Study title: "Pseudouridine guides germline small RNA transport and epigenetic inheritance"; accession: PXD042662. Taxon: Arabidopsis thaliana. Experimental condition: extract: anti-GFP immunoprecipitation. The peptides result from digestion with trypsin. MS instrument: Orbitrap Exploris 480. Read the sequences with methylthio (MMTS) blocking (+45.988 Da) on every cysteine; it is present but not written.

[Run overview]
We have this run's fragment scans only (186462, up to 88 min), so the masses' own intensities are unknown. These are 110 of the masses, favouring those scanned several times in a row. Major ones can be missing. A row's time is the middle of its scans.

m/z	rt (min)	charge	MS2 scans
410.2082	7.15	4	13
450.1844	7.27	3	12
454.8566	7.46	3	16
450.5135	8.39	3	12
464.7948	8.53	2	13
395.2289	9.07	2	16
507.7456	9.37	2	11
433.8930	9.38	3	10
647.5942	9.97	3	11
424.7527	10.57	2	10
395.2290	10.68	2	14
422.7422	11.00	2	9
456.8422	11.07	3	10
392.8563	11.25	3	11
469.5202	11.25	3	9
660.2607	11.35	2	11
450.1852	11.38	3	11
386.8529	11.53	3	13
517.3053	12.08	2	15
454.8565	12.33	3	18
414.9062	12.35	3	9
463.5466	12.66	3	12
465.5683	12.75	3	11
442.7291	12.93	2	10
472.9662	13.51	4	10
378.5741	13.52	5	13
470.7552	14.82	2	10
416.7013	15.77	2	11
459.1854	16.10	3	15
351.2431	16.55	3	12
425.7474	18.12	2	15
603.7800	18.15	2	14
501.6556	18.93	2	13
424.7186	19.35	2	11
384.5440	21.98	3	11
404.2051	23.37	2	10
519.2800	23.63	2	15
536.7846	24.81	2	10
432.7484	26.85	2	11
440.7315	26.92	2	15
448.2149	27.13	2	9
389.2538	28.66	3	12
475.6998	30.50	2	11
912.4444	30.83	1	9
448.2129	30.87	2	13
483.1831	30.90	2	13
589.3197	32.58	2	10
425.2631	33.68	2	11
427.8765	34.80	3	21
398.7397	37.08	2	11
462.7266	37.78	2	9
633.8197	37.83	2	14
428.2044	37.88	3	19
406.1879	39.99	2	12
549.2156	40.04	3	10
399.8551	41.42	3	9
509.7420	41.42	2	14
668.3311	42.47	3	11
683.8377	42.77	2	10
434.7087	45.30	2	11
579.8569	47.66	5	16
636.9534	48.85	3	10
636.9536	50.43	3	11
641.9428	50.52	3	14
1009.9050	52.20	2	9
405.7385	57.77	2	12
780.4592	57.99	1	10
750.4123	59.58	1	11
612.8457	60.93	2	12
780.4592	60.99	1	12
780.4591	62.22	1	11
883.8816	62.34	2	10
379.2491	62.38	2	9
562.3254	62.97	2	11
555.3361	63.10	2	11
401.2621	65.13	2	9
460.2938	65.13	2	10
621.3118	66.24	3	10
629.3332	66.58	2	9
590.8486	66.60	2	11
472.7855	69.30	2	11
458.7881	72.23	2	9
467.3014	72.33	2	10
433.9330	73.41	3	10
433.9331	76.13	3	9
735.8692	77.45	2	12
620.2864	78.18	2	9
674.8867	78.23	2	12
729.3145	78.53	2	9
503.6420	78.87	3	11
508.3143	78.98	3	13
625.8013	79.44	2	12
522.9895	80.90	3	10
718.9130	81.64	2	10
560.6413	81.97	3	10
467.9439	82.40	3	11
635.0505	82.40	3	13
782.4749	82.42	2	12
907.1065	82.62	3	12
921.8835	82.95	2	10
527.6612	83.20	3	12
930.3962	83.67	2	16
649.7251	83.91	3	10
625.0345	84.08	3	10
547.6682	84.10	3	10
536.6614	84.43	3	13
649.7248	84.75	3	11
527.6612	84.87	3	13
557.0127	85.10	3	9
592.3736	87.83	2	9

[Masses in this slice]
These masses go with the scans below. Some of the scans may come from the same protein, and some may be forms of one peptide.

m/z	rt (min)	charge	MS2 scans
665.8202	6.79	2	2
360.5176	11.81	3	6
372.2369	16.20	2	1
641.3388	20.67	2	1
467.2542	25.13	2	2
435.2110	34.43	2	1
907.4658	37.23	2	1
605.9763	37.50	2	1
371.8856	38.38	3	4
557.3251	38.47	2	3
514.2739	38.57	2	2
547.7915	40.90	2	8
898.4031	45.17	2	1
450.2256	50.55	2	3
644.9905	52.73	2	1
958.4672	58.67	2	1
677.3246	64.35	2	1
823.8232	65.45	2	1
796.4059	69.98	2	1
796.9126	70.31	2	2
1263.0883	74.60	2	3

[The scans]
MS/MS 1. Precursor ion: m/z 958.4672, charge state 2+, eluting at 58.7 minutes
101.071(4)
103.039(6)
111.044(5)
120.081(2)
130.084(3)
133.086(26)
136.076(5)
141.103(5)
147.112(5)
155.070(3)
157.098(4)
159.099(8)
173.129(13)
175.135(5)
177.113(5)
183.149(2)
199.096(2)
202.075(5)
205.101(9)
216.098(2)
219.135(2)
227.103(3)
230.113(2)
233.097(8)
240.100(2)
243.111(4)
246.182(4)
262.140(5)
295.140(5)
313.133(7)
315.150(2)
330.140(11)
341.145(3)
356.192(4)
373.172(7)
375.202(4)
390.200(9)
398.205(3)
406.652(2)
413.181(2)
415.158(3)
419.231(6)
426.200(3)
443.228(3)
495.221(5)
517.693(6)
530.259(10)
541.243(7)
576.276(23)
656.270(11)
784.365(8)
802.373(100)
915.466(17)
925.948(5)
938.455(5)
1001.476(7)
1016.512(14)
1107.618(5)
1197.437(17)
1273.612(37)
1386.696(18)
Identified fragments:
| m/z | ion |
|---|---|
| 147.112 | y1 +K |
| 262.140 | y2 +D |
| 390.200 | y3 +Q |
| 576.276 | y4 +W |
| 802.373 | y6 +PE |
| 915.466 | y7 +L |
| 1016.512 | y8 +T |
| 1273.612 | y10 +EQ |
| 1386.696 | y11 +I |
| 530.259 | b5 |
| 1001.476 | b9 |
| 130.084 | y1-17 |
| 373.172 | y3-17 |
| 784.365 | y6-18 |
| 173.129 | a2 |
| 227.103 | internal PE |
| 230.113 | internal QT |
| 243.111 | internal NQ |
| 330.140 | internal SNQ |
| 356.192 | internal NQI |
| 413.181 | internal PEW |
| 443.228 | internal LSNQ |
| 541.243 | internal PEWQ |
| 656.270 | internal PEWQD |
| 101.071 | Imm-Q |
ID: SLSNQIEQTLPEWQDK (90%)
Source protein: SPX domain-containing protein 1 (SPX1, Q8LBH4)

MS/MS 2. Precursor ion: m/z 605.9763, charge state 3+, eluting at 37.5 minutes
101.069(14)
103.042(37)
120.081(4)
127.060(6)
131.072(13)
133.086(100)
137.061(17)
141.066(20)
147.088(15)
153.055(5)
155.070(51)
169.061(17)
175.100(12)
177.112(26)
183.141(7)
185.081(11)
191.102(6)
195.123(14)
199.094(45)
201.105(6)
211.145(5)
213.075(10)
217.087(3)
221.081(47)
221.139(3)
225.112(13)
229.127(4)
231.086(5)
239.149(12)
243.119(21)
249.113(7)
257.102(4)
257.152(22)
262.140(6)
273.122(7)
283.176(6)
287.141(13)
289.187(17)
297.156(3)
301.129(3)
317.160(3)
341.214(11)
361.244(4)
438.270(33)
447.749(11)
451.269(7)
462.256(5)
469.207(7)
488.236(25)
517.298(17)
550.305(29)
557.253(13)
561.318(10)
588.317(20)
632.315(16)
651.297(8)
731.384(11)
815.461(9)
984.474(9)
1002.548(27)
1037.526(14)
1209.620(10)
Identified fragments:
| m/z | ion |
|---|---|
| 262.140 | y2 +DK |
| 488.236 | y4 +PE |
| 651.297 | y5 +Y |
| 984.474 | y8 +AVY |
| 632.315 | b6 |
| 731.384 | b7 +V |
| 120.081 | Imm-F |
ID: KFGGNQVVAVYYPEDK picked at isotope +2 (65%)
Source protein: Splicing factor U2af large subunit B (U2AF65B, Q8L716), if the peptide is right

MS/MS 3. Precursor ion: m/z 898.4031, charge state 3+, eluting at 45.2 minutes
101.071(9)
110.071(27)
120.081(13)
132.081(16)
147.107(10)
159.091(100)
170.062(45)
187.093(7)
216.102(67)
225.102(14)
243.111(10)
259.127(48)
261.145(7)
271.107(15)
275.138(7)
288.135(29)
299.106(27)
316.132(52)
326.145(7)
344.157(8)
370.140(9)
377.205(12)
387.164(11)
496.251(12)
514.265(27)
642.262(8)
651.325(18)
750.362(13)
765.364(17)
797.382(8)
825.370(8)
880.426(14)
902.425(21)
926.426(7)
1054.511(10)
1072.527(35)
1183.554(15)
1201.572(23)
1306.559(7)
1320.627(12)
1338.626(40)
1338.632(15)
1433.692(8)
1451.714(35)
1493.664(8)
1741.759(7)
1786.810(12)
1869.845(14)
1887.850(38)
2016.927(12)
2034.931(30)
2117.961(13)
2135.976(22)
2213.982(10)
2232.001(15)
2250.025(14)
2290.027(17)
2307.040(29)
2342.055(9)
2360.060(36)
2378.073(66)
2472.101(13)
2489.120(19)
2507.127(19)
Identified fragments:
| m/z | ion |
|---|---|
| 377.205 | y3 +TEK |
| 514.265 | y4 +H |
| 651.325 | y5 +H |
| 765.364 | y6 +N |
| 902.425 | y7 +H |
| 1072.527 | y9 +GL |
| 1201.572 | y10 +E |
| 1338.632 | y11 +H |
| 1451.714 | y12 +L |
| 1786.810 | y15 +CSV |
| 1887.850 | y16 +T |
| 2034.931 | y17 +F |
| 2135.976 | y18 +T |
| 2250.025 | y19 +N |
| 2307.040 | y20 +G |
| 2378.073 | y21 +A |
| 2507.127 | y22 +E |
| 316.132 | b2 +WE |
| 387.164 | b3 +A |
| 259.127 | y2-17 |
| 496.251 | y4-18 |
| 1054.511 | y9-18 |
| 1183.554 | y10-18 |
| 1320.627 | y11-18 |
| 1433.692 | y12-18 |
| 1869.845 | y16-18 |
| 2016.927 | y17-18 |
| 2117.961 | y18-18 |
| 2232.001 | y19-18 |
| 2290.027 | y20-17 |
| 2360.060 | y21-18 |
| 2489.120 | y22-18 |
| 642.262 | b6-17 |
| 288.135 | a2 |
| 243.111 | internal AGN |
| 344.157 | internal AGNT |
| 110.071 | Imm-H |
| 120.081 | Imm-F |
| 159.091 | Imm-W |
ID: WEAGNTFTCSVLHEGLHNHHTEK (99%)

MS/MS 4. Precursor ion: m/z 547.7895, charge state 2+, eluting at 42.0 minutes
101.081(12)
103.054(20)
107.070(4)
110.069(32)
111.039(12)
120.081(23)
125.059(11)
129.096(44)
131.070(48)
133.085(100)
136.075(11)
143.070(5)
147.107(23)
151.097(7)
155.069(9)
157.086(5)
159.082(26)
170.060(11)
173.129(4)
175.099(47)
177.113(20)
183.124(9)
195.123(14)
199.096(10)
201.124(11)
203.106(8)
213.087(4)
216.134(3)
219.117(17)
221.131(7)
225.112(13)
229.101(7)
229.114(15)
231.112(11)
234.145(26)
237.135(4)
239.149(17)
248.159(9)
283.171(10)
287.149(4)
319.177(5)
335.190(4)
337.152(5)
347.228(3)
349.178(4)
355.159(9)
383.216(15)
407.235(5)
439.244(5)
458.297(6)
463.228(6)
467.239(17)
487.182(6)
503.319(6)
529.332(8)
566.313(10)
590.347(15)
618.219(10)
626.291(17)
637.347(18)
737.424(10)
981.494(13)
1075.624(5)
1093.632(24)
Identified fragments:
| m/z | ion |
|---|---|
| 234.145 | y2 +SK |
| 347.228 | y3 +I |
| 503.319 | y5 +VG |
| 590.347 | y6 +S |
| 737.424 | y7 +F |
| 981.494 | y9 +DE |
| 229.114 | b2 +LD |
| 216.134 | y2-18 |
| 201.124 | a2 |
| 120.081 | Imm-F |
ID: LDEFSVGISK (90%)
Source protein: SPX domain-containing protein 1 (SPX1, Q8LBH4)

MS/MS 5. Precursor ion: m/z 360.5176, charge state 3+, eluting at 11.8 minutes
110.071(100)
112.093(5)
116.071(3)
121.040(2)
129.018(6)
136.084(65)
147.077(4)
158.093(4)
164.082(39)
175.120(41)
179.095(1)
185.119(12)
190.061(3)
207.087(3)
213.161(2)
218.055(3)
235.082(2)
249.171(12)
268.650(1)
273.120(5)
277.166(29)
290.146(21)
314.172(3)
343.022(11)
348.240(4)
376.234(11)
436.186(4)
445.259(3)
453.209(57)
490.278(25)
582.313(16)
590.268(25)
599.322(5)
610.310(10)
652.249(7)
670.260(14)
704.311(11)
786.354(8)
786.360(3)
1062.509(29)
Identified fragments:
| m/z | ion |
|---|---|
| 175.120 | y1 +R |
| 290.146 | y2 +D |
| 453.209 | y3 +Y |
| 590.268 | y4 +H |
| 490.278 | b4 |
| 314.172 | b5^2 +H |
| 158.093 | y1-17 |
| 273.120 | y2-17 |
| 436.186 | y3-17 |
| 610.310 | b5-17 |
| 110.071 | Imm-H |
ID: RYGIHYDR (99%)
Source protein: THO complex subunit 4B (ALY2, Q8L719)

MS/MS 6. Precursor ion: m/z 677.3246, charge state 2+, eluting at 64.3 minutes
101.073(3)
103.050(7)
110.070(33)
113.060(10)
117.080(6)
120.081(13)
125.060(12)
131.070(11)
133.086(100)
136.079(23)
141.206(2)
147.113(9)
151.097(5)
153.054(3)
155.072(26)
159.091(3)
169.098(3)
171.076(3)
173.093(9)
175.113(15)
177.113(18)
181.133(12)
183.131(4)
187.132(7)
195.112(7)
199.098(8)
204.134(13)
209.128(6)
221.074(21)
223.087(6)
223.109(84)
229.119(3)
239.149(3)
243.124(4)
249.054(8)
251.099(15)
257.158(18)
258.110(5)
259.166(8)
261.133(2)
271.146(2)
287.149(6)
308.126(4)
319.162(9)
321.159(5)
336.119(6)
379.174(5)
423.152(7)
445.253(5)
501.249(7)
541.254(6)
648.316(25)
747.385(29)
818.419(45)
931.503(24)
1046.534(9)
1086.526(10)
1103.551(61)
Identified fragments:
| m/z | ion |
|---|---|
| 501.249 | y3 +YYR |
| 648.316 | y4 +F |
| 747.385 | y5 +V |
| 818.419 | y6 +A |
| 931.503 | y7 +L |
| 1046.534 | y8 +D |
| 1103.551 | y9 +G |
| 251.099 | b2 +SY |
| 308.126 | b3 +G |
| 423.152 | b4 +D |
| 321.159 | y2-17 |
| 1086.526 | y9-17 |
| 223.109 | a2 |
| 229.119 | internal DL |
| 336.119 | internal YGD |
| 120.081 | Imm-F |
| 136.079 | Imm-Y |
ID: SYGDLAVFYYR (99%)
Source protein: Protein REDUCED CHLOROPLAST COVERAGE 1 (REC1, F4HS99) (or a close relative)

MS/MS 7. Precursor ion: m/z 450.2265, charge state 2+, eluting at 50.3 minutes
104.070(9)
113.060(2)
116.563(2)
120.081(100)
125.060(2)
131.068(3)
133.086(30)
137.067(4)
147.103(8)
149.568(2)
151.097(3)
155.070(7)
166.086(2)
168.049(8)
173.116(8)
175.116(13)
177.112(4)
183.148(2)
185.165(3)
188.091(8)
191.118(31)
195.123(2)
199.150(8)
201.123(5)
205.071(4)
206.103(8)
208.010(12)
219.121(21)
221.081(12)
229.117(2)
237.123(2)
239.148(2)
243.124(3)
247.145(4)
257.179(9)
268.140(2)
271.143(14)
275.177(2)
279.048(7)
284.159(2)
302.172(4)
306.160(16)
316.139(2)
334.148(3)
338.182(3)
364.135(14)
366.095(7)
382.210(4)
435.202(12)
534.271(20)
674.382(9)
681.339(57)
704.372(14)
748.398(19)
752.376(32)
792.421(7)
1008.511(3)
Identified fragments:
| m/z | ion |
|---|---|
| 306.160 | y2 +MR |
| 435.202 | y3 +E |
| 534.271 | y4 +V |
| 681.339 | y5 +F |
| 752.376 | y6 +A |
| 191.118 | a2 |
| 338.182 | a3 |
| 201.123 | internal VE-28 |
| 229.117 | internal VE |
| 247.145 | internal FV |
| 120.081 | Imm-F |
ID: FAFVEMR (99%)
Source protein: Splicing factor U2af large subunit B (U2AF65B, Q8L716) (or a close relative)

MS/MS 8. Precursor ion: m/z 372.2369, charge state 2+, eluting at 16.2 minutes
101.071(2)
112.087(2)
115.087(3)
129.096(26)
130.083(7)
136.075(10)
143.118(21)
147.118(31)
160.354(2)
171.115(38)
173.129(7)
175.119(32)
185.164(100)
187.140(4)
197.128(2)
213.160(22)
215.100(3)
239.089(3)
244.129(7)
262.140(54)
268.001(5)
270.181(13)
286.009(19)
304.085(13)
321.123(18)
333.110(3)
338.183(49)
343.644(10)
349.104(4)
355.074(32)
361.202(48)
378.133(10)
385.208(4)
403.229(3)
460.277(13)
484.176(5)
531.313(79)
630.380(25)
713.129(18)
Identified fragments:
| m/z | ion |
|---|---|
| 262.140 | y2 +DK |
| 460.277 | y4 +VV |
| 531.313 | y5 +A |
| 630.380 | y6 +V |
| 213.160 | b2 +LV |
| 244.129 | y2-18 |
| 185.164 | a2 |
| 270.181 | internal VAV |
| 385.208 | internal AVVD |
ID: LVAVVDK (98%)
Source protein: DEK domain-containing chromatin-associated protein 4 (DEK4, F4K4Y5)

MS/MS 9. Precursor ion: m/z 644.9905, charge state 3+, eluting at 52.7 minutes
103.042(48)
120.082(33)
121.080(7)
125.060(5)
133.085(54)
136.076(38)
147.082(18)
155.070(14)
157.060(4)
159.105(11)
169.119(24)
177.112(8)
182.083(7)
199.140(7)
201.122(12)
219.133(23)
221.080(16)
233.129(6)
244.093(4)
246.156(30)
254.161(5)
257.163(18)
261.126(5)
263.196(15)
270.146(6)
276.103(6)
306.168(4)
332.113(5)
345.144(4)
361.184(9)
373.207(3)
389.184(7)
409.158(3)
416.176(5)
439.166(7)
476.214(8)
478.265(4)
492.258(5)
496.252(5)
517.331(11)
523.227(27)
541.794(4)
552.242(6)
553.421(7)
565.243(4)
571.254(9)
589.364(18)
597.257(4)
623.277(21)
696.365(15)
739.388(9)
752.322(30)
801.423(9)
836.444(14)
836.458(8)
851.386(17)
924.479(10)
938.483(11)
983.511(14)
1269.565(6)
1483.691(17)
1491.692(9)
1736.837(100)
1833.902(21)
Identified fragments:
| m/z | ion |
|---|---|
| 246.156 | y2 +AR |
| 361.184 | y3 +D |
| 476.214 | y4 +D |
| 623.277 | y5 +F |
| 752.322 | y6 +E |
| 851.386 | y7 +V |
| 1483.691 | y13 |
| 1736.837 | y15 +PR |
| 1833.902 | y16 +P |
| 541.794 | b10^2 |
| 389.184 | internal PGYA |
| 120.082 | Imm-F |
| 136.076 | Imm-Y |
ID: VPPRPPGYAFVEFDDAR (99%)
Source protein: Serine/arginine-rich-splicing factor SR34 (SR34, O22315)

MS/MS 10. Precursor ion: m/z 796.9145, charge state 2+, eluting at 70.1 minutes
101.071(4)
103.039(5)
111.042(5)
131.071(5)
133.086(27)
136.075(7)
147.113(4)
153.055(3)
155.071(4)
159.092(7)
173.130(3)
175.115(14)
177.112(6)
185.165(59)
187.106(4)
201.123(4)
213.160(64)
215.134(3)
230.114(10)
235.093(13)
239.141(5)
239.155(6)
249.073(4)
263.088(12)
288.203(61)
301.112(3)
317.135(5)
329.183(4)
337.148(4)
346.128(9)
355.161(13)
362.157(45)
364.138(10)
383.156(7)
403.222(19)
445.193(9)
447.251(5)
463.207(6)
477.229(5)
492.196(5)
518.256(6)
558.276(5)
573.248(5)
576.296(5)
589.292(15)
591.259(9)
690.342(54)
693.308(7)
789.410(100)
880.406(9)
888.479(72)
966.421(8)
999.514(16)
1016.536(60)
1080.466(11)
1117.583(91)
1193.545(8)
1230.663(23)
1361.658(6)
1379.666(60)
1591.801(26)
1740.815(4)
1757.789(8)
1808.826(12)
Identified fragments:
| m/z | ion |
|---|---|
| 288.203 | y2 +LR |
| 518.256 | y4 +DD |
| 589.292 | y5 +A |
| 690.342 | y6 +T |
| 789.410 | y7 +V |
| 888.479 | y8 +V |
| 1016.536 | y9 +Q |
| 1117.583 | y10 +T |
| 1230.663 | y11 +L |
| 1379.666 | y12 +C |
| 213.160 | b2 +IV |
| 362.157 | b3 +C |
| 999.514 | y9-17 |
| 1361.658 | y12-18 |
| 558.276 | b5-18 |
| 185.165 | a2 |
| 173.130 | internal VT-28 |
| 201.123 | internal VT |
| 230.114 | internal TQ |
| 235.093 | internal CL-28 |
| 249.073 | internal VC |
| 263.088 | internal CL |
| 329.183 | internal TQV |
| 346.128 | internal CLT-18 |
| 364.138 | internal CLT |
| 463.207 | internal VCLT |
| 492.196 | internal CLTQ |
| 101.071 | Imm-Q |
ID: IVCLTQVVTADDLR picked at isotope +1 (99%)
Source protein: Splicing factor U2af large subunit B (U2AF65B, Q8L716)

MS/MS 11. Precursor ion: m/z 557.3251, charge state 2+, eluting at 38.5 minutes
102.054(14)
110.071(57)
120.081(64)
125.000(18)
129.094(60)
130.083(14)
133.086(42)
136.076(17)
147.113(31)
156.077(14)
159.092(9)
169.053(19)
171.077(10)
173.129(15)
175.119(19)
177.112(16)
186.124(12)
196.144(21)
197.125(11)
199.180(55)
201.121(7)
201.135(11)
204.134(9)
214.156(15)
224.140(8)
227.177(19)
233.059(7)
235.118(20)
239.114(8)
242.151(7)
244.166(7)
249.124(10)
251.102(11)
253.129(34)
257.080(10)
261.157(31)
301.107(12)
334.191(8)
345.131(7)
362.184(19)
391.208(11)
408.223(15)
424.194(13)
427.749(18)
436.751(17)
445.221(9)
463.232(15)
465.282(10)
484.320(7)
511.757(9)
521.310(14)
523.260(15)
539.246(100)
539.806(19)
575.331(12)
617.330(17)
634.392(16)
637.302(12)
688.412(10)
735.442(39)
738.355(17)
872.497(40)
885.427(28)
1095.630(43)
Identified fragments:
| m/z | ion |
|---|---|
| 147.113 | y1 +K |
| 204.134 | y2 +G |
| 261.157 | y3 +G |
| 408.223 | y4 +F |
| 521.310 | y5 +L |
| 634.392 | y6 +I |
| 735.442 | y7 +T |
| 872.497 | y8 +H |
| 436.751 | y8^2 |
| 242.151 | b2 +QL |
| 186.124 | y2-18 |
| 427.749 | y8-18^2 |
| 224.140 | b2-18 |
| 362.184 | b3-17 |
| 463.232 | b4-17 |
| 575.331 | b5-18 |
| 688.412 | b6-18 |
| 214.156 | a2 |
| 465.282 | internal LHTI |
| 110.071 | Imm-H |
| 120.081 | Imm-F |
ID: QLHTILFGGK (99%)
Source protein: DEK domain-containing chromatin-associated protein 4 (DEK4, F4K4Y5)

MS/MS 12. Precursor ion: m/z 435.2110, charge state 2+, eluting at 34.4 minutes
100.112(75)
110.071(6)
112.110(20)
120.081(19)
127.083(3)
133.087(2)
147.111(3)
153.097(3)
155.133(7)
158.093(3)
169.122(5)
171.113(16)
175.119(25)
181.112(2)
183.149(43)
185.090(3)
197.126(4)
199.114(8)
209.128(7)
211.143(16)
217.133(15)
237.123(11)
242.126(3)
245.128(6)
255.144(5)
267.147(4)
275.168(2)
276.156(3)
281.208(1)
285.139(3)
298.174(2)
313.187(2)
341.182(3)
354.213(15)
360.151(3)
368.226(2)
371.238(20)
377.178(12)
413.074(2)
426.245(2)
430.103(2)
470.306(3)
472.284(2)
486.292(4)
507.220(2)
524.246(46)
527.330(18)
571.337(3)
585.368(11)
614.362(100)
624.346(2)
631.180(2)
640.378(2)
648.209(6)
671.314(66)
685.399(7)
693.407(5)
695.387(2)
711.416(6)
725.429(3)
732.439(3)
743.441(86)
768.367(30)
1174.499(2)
Identified fragments:
| m/z | ion |
|---|---|
| 175.119 | y1 +R |
| 377.178 | y3 +SD |
| 524.246 | y4 +F |
| 671.314 | y5 +F |
| 768.367 | y6 +P |
| 158.093 | y1-17 |
| 360.151 | y3-17 |
| 507.220 | y4-17 |
| 171.113 | a2 |
| 120.081 | Imm-F |
ID: TPFFSDR (99%)
Source protein: DEK domain-containing chromatin-associated protein 4 (DEK4, F4K4Y5)

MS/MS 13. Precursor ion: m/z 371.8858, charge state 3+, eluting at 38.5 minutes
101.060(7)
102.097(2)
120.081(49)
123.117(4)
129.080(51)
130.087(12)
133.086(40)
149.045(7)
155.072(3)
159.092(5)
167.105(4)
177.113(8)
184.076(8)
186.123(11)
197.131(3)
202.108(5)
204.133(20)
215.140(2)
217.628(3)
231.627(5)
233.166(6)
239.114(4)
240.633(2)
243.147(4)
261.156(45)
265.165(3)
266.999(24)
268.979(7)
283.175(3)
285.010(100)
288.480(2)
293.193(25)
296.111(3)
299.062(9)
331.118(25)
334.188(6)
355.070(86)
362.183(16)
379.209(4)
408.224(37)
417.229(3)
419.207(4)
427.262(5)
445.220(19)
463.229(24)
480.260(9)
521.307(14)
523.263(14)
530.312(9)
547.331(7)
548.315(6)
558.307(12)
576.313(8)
Same neutral mass as scan 11, in a different charge state and at about the same time. The peaks in common include that scan's y2, y3, y4 and y5.
Identified fragments:
| m/z | ion |
|---|---|
| 204.133 | y2 +GK |
| 261.156 | y3 +G |
| 408.224 | y4 +F |
| 521.307 | y5 +L |
| 379.209 | b3 +QLH |
| 480.260 | b4 +T |
| 240.633 | b4^2 |
| 130.087 | y1-17 |
| 186.123 | y2-18 |
| 243.147 | y3-18 |
| 362.183 | b3-17 |
| 463.229 | b4-17 |
| 231.627 | b4-18^2 |
| 576.313 | b5-17 |
| 120.081 | Imm-F |
ID: QLHTILFGGK (99%)
Source protein: DEK domain-containing chromatin-associated protein 4 (DEK4, F4K4Y5)

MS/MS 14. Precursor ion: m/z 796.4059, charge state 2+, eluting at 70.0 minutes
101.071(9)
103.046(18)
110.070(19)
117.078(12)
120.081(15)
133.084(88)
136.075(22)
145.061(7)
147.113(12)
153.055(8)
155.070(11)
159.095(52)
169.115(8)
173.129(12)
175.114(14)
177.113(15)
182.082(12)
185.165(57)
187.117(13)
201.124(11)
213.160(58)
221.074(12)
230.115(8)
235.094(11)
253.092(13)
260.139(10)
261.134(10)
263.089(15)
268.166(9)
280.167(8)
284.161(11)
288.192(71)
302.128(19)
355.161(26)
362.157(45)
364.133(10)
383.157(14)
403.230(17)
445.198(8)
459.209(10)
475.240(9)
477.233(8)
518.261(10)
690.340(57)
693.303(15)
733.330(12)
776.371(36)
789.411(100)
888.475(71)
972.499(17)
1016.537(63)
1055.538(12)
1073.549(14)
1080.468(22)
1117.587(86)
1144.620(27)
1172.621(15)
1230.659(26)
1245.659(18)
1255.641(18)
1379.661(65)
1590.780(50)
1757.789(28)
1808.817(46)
Identified fragments:
| m/z | ion |
|---|---|
| 403.230 | y3 +DLR |
| 518.261 | y4 +D |
| 690.340 | y6 +TA |
| 789.411 | y7 +V |
| 888.475 | y8 +V |
| 1016.537 | y9 +Q |
| 1117.587 | y10 +T |
| 1230.659 | y11 +L |
| 1379.661 | y12 +C |
| 213.160 | b2 +IV |
| 362.157 | b3 +C |
| 475.240 | b4 +L |
| 185.165 | a2 |
| 173.129 | internal VT-28 |
| 201.124 | internal VT |
| 230.115 | internal TQ |
| 235.094 | internal CL-28 |
| 263.089 | internal CL |
| 364.133 | internal CLT |
| 101.071 | Imm-Q |
ID: IVCLTQVVTADDLR (90%)
Source protein: Splicing factor U2af large subunit B (U2AF65B, Q8L716)

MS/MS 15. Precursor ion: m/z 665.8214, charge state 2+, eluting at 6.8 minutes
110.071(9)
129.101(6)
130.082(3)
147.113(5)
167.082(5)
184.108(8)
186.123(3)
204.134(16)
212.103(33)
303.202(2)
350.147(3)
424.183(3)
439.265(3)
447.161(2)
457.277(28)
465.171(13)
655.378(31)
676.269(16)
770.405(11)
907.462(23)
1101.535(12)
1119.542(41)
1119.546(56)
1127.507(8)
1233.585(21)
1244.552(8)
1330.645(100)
Identified fragments:
| m/z | ion |
|---|---|
| 147.113 | y1 +K |
| 204.134 | y2 +G |
| 303.202 | y3 +V |
| 457.277 | y5 +PG |
| 655.378 | y7 +PT |
| 770.405 | y8 +D |
| 907.462 | y9 +H |
| 1119.542 | y11 +PD |
| 1233.585 | y12 +N |
| 212.103 | b2 +PN |
| 424.183 | b4 +PD |
| 676.269 | b6 +HD |
| 1127.507 | b11 |
| 129.101 | y1-18 |
| 186.123 | y2-18 |
| 1101.535 | y11-18 |
| 184.108 | a2 |
| 1330.645 | precursor |
| 350.147 | internal PDH |
| 465.171 | internal PDHD |
| 110.071 | Imm-H |
ID: PNPDHDPTPGVGK (99%)
Source protein: Splicing factor U2af large subunit B (U2AF65B, Q8L716)

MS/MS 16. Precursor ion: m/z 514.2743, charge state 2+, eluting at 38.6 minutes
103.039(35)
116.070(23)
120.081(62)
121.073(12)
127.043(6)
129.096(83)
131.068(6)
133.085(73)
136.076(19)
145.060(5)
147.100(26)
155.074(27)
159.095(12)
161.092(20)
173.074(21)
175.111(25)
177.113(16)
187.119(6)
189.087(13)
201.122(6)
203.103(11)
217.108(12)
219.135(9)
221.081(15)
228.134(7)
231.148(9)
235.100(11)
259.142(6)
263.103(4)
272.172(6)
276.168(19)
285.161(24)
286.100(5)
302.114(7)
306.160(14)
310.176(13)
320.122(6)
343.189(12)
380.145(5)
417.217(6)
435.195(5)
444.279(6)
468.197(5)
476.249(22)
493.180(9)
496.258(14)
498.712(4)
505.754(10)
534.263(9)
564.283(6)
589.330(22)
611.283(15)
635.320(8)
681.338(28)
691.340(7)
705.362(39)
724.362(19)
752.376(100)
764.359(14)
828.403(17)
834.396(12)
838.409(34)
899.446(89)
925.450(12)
Against scan 7, this peptide measures about 128.10 Da heavier. Shared peaks include that scan's y2, y3, y4, y5 and y6.
Identified fragments:
| m/z | ion |
|---|---|
| 306.160 | y2 +MR |
| 435.195 | y3 +E |
| 534.263 | y4 +V |
| 681.338 | y5 +F |
| 752.376 | y6 +A |
| 899.446 | y7 +F |
| 276.168 | b2 +KF |
| 259.142 | b2-17 |
| 705.362 | b6-17 |
| 505.754 | precursor-17^2 |
| 120.081 | Imm-F |
ID: KFAFVEMR (99%)
Source protein: Splicing factor U2af large subunit B (U2AF65B, Q8L716) (or a close relative)
Probable co-eluting peptide: STNLDWYK (2+, m/z 513.75): b2 189.087, y2 310.176, y3 496.258, y4 611.283, y5 724.362, y6 838.409

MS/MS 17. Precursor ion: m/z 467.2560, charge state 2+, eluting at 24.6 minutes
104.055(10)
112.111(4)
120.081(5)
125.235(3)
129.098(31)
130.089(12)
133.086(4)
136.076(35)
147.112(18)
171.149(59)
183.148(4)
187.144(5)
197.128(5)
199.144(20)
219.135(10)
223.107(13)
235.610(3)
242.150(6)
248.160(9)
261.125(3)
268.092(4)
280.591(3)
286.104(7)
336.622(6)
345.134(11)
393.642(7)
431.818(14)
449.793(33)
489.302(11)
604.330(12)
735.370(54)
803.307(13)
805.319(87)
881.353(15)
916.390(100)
Identified fragments:
| m/z | ion |
|---|---|
| 147.112 | y1 +K |
| 248.160 | y2 +T |
| 489.302 | y4 +LQ |
| 604.330 | y5 +D |
| 735.370 | y6 +M |
| 199.144 | b2 +VV |
| 171.149 | a2 |
ID: VVMDLQTK (99%)
Source protein: Germin-like protein subfamily 1 member 10 (At5g38930, Q9FMA9) (or a close relative)

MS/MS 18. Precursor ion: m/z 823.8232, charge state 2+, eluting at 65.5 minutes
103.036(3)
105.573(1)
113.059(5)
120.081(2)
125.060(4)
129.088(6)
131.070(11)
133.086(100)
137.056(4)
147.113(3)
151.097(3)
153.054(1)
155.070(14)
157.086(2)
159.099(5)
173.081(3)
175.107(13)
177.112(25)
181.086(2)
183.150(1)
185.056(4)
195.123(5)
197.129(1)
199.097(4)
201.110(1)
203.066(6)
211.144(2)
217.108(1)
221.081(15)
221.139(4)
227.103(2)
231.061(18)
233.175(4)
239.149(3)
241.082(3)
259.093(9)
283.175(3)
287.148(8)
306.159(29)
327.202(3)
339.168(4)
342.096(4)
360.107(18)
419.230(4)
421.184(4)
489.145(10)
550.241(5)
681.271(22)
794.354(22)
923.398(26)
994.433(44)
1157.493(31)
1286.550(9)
Identified fragments:
| m/z | ion |
|---|---|
| 306.159 | y2 +MR |
| 421.184 | y3 +D |
| 681.271 | y5 +ME |
| 794.354 | y6 +I |
| 923.398 | y7 +E |
| 994.433 | y8 +A |
| 1157.493 | y9 +Y |
| 1286.550 | y10 +E |
| 231.061 | b2 +DD |
| 360.107 | b3 +E |
| 489.145 | b4 +E |
| 342.096 | b3-18 |
| 203.066 | a2 |
| 241.082 | internal EE-18 |
| 259.093 | internal EE |
ID: DDEEYAEIMEDMR picked at isotope +1 (99%)
Source protein: Splicing factor U2af large subunit B (U2AF65B, Q8L716)

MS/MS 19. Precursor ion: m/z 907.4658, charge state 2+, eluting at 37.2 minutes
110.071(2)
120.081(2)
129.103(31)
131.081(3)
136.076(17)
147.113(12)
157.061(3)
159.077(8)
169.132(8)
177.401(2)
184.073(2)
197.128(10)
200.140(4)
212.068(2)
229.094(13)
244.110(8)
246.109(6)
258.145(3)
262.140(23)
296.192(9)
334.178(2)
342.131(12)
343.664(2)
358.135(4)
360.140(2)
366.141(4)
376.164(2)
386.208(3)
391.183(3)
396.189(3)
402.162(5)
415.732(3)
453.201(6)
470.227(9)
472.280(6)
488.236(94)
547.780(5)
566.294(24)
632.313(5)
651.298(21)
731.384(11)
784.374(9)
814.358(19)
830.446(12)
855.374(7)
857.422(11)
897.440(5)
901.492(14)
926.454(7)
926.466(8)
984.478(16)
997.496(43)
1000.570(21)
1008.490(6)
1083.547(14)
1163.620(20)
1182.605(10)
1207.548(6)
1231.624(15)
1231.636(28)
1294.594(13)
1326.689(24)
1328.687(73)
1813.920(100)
Identified fragments:
| m/z | ion |
|---|---|
| 147.113 | y1 +K |
| 262.140 | y2 +D |
| 391.183 | y3 +E |
| 488.236 | y4 +P |
| 651.298 | y5 +Y |
| 814.358 | y6 +Y |
| 984.478 | y8 +AV |
| 1083.547 | y9 +V |
| 1182.605 | y10 +V |
| 632.313 | b6 |
| 731.384 | b7 +V |
| 830.446 | b8 +V |
| 415.732 | b8^2 |
| 901.492 | b9 +A |
| 1000.570 | b10 +V |
| 1163.620 | b11 +Y |
| 1326.689 | b12 +Y |
| 129.103 | y1-18 |
| 470.227 | y4-18 |
| 1813.920 | precursor |
| 229.094 | internal GGN |
| 334.178 | internal AVY |
| 342.131 | internal PED |
| 376.164 | internal FGGN |
| 120.081 | Imm-F |
| 136.076 | Imm-Y |
ID: KFGGNQVVAVYYPEDK (90%)
Source protein: Splicing factor U2af large subunit B (U2AF65B, Q8L716)

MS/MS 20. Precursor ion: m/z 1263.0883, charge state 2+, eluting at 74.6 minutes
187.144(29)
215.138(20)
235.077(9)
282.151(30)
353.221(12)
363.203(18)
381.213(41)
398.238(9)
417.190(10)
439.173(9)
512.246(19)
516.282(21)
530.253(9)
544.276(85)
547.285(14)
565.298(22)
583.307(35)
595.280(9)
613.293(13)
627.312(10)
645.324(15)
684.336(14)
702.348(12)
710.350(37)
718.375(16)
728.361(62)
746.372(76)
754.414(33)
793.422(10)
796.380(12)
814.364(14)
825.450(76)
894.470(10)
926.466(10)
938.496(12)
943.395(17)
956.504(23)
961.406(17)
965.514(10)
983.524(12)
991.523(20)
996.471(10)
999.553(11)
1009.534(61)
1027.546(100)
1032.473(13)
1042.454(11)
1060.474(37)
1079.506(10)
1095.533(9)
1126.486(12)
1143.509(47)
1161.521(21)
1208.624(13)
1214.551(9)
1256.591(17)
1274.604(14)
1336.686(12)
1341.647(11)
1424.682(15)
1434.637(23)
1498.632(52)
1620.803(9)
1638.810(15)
Identified fragments:
| m/z | ion |
|---|---|
| 439.173 | y4 |
| 1498.632 | y15 |
| 583.307 | b6 |
| 746.372 | b7 +Y |
| 956.504 | b9 +PL |
| 1027.546 | b10 +A |
| 1434.637 | y15-64 |
| 565.298 | b6-18 |
| 728.361 | b7-18 |
| 938.496 | b9-18 |
| 1009.534 | b10-18 |
| 718.375 | a7 |
| 999.553 | a10 |
| 381.213 | internal PPSV |
| 512.246 | internal PGSAAQ |
| 544.276 | internal PPSVY |
ID: TTPPSVYPLAPGSAAQTNSM(+15.99)VTLGC (55%)

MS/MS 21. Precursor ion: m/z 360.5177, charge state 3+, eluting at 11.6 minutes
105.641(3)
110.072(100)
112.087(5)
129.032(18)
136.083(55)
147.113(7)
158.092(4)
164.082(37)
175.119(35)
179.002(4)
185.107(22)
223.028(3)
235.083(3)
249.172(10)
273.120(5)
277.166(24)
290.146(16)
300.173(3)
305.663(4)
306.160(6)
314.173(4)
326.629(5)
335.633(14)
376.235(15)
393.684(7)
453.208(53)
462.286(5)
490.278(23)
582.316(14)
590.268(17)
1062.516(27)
The same precursor as scan 5 and at about the same time. The peaks in common include scan 5's b4, b5^2, y1, y2, y3 and y4.
Identified fragments:
| m/z | ion |
|---|---|
| 175.119 | y1 +R |
| 290.146 | y2 +D |
| 453.208 | y3 +Y |
| 590.268 | y4 +H |
| 490.278 | b4 |
| 314.173 | b5^2 +H |
| 158.092 | y1-17 |
| 273.120 | y2-17 |
| 462.286 | a4 |
| 110.072 | Imm-H |
| 112.087 | Imm-R-17 |
ID: RYGIHYDR (99%)
Source protein: THO complex subunit 4B (ALY2, Q8L719)

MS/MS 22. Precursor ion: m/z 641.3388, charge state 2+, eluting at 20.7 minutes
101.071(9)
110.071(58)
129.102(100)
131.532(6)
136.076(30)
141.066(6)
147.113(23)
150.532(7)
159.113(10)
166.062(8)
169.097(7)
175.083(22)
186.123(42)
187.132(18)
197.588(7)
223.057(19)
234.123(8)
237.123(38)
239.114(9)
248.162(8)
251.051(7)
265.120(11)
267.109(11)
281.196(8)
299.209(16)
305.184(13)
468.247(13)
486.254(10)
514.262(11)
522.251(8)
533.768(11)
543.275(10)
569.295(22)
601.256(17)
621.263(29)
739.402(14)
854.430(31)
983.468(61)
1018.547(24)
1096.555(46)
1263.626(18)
Identified fragments:
| m/z | ion |
|---|---|
| 147.113 | y1 +K |
| 248.162 | y2 +T |
| 305.184 | y3 +G |
| 468.247 | y4 +Y |
| 569.295 | y5 +T |
| 739.402 | y7 +AV |
| 854.430 | y8 +D |
| 983.468 | y9 +E |
| 1096.555 | y10 +L |
| 186.123 | b2 +GK |
| 299.209 | b3 +L |
| 543.275 | b5 +ED |
| 129.102 | y1-18 |
| 169.097 | b2-17 |
| 281.196 | b3-18 |
| 237.123 | internal TY-28 |
| 265.120 | internal TY |
| 486.254 | internal KLED |
| 136.076 | Imm-Y |
ID: GKLEDAVTYGTK (99%)
Source protein: Protein REDUCED CHLOROPLAST COVERAGE 1 (REC1, F4HS99)

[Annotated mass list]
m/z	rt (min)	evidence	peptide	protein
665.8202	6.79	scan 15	PNPDHDPTPGVGK	U2AF65B
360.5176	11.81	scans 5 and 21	RYGIHYDR	ALY2
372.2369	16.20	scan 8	LVAVVDK	DEK4
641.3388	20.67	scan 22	GKLEDAVTYGTK	REC1
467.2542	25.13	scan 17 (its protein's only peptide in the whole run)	VVMDLQTK	At5g38930 (or a close relative) (rests on one peptide)
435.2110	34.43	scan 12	TPFFSDR	DEK4
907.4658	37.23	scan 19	KFGGNQVVAVYYPEDK	U2AF65B
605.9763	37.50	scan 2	KFGGNQVVAVYYPEDK picked at isotope +2 (uncertain)	U2AF65B, if the peptide is right
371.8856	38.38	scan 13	QLHTILFGGK	DEK4
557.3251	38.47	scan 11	QLHTILFGGK	DEK4
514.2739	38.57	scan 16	KFAFVEMR	U2AF65B (or a close relative)
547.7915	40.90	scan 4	LDEFSVGISK	SPX1
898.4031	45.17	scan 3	WEAGNTFTCSVLHEGLHNHHTEK	-
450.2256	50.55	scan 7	FAFVEMR	U2AF65B (or a close relative)
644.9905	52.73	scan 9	VPPRPPGYAFVEFDDAR	SR34
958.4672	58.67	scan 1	SLSNQIEQTLPEWQDK	SPX1
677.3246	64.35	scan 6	SYGDLAVFYYR	REC1 (or a close relative)
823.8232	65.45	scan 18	DDEEYAEIMEDMR picked at isotope +1	U2AF65B
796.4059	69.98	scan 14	IVCLTQVVTADDLR	U2AF65B
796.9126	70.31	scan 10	IVCLTQVVTADDLR picked at isotope +1	U2AF65B
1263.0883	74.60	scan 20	TTPPSVYPLAPGSAAQTNSM(+15.99)VTLGC (uncertain)	-

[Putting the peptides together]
- Scans 1 and 4: 2 peptides of SPX domain-containing protein 1 (SPX1, Q8LBH4). These scans cover residues 6-21 and 49-58 of its 256 residues.
- Scans 6 and 22: 2 peptides of Protein REDUCED CHLOROPLAST COVERAGE 1 (REC1, F4HS99). These scans cover residues 894-905 and 966-976 of its 1797 residues. 1 of the peptides could also come from a close relative.
- Scans 7, 10, 14, 15, 16, 18 and 19: 6 peptides of Splicing factor U2af large subunit B (U2AF65B, Q8L716). These scans cover residues 303-310, 489-515, 532-544 and 566-581 of its 589 residues. 2 of the peptides could also come from a close relative. Scan 2 may belong here too.
- Scans 8, 11, 12 and 13: 3 peptides of DEK domain-containing chromatin-associated protein 4 (DEK4, F4K4Y5). These scans cover residues 325-331, 342-348 and 385-394 of its 778 residues.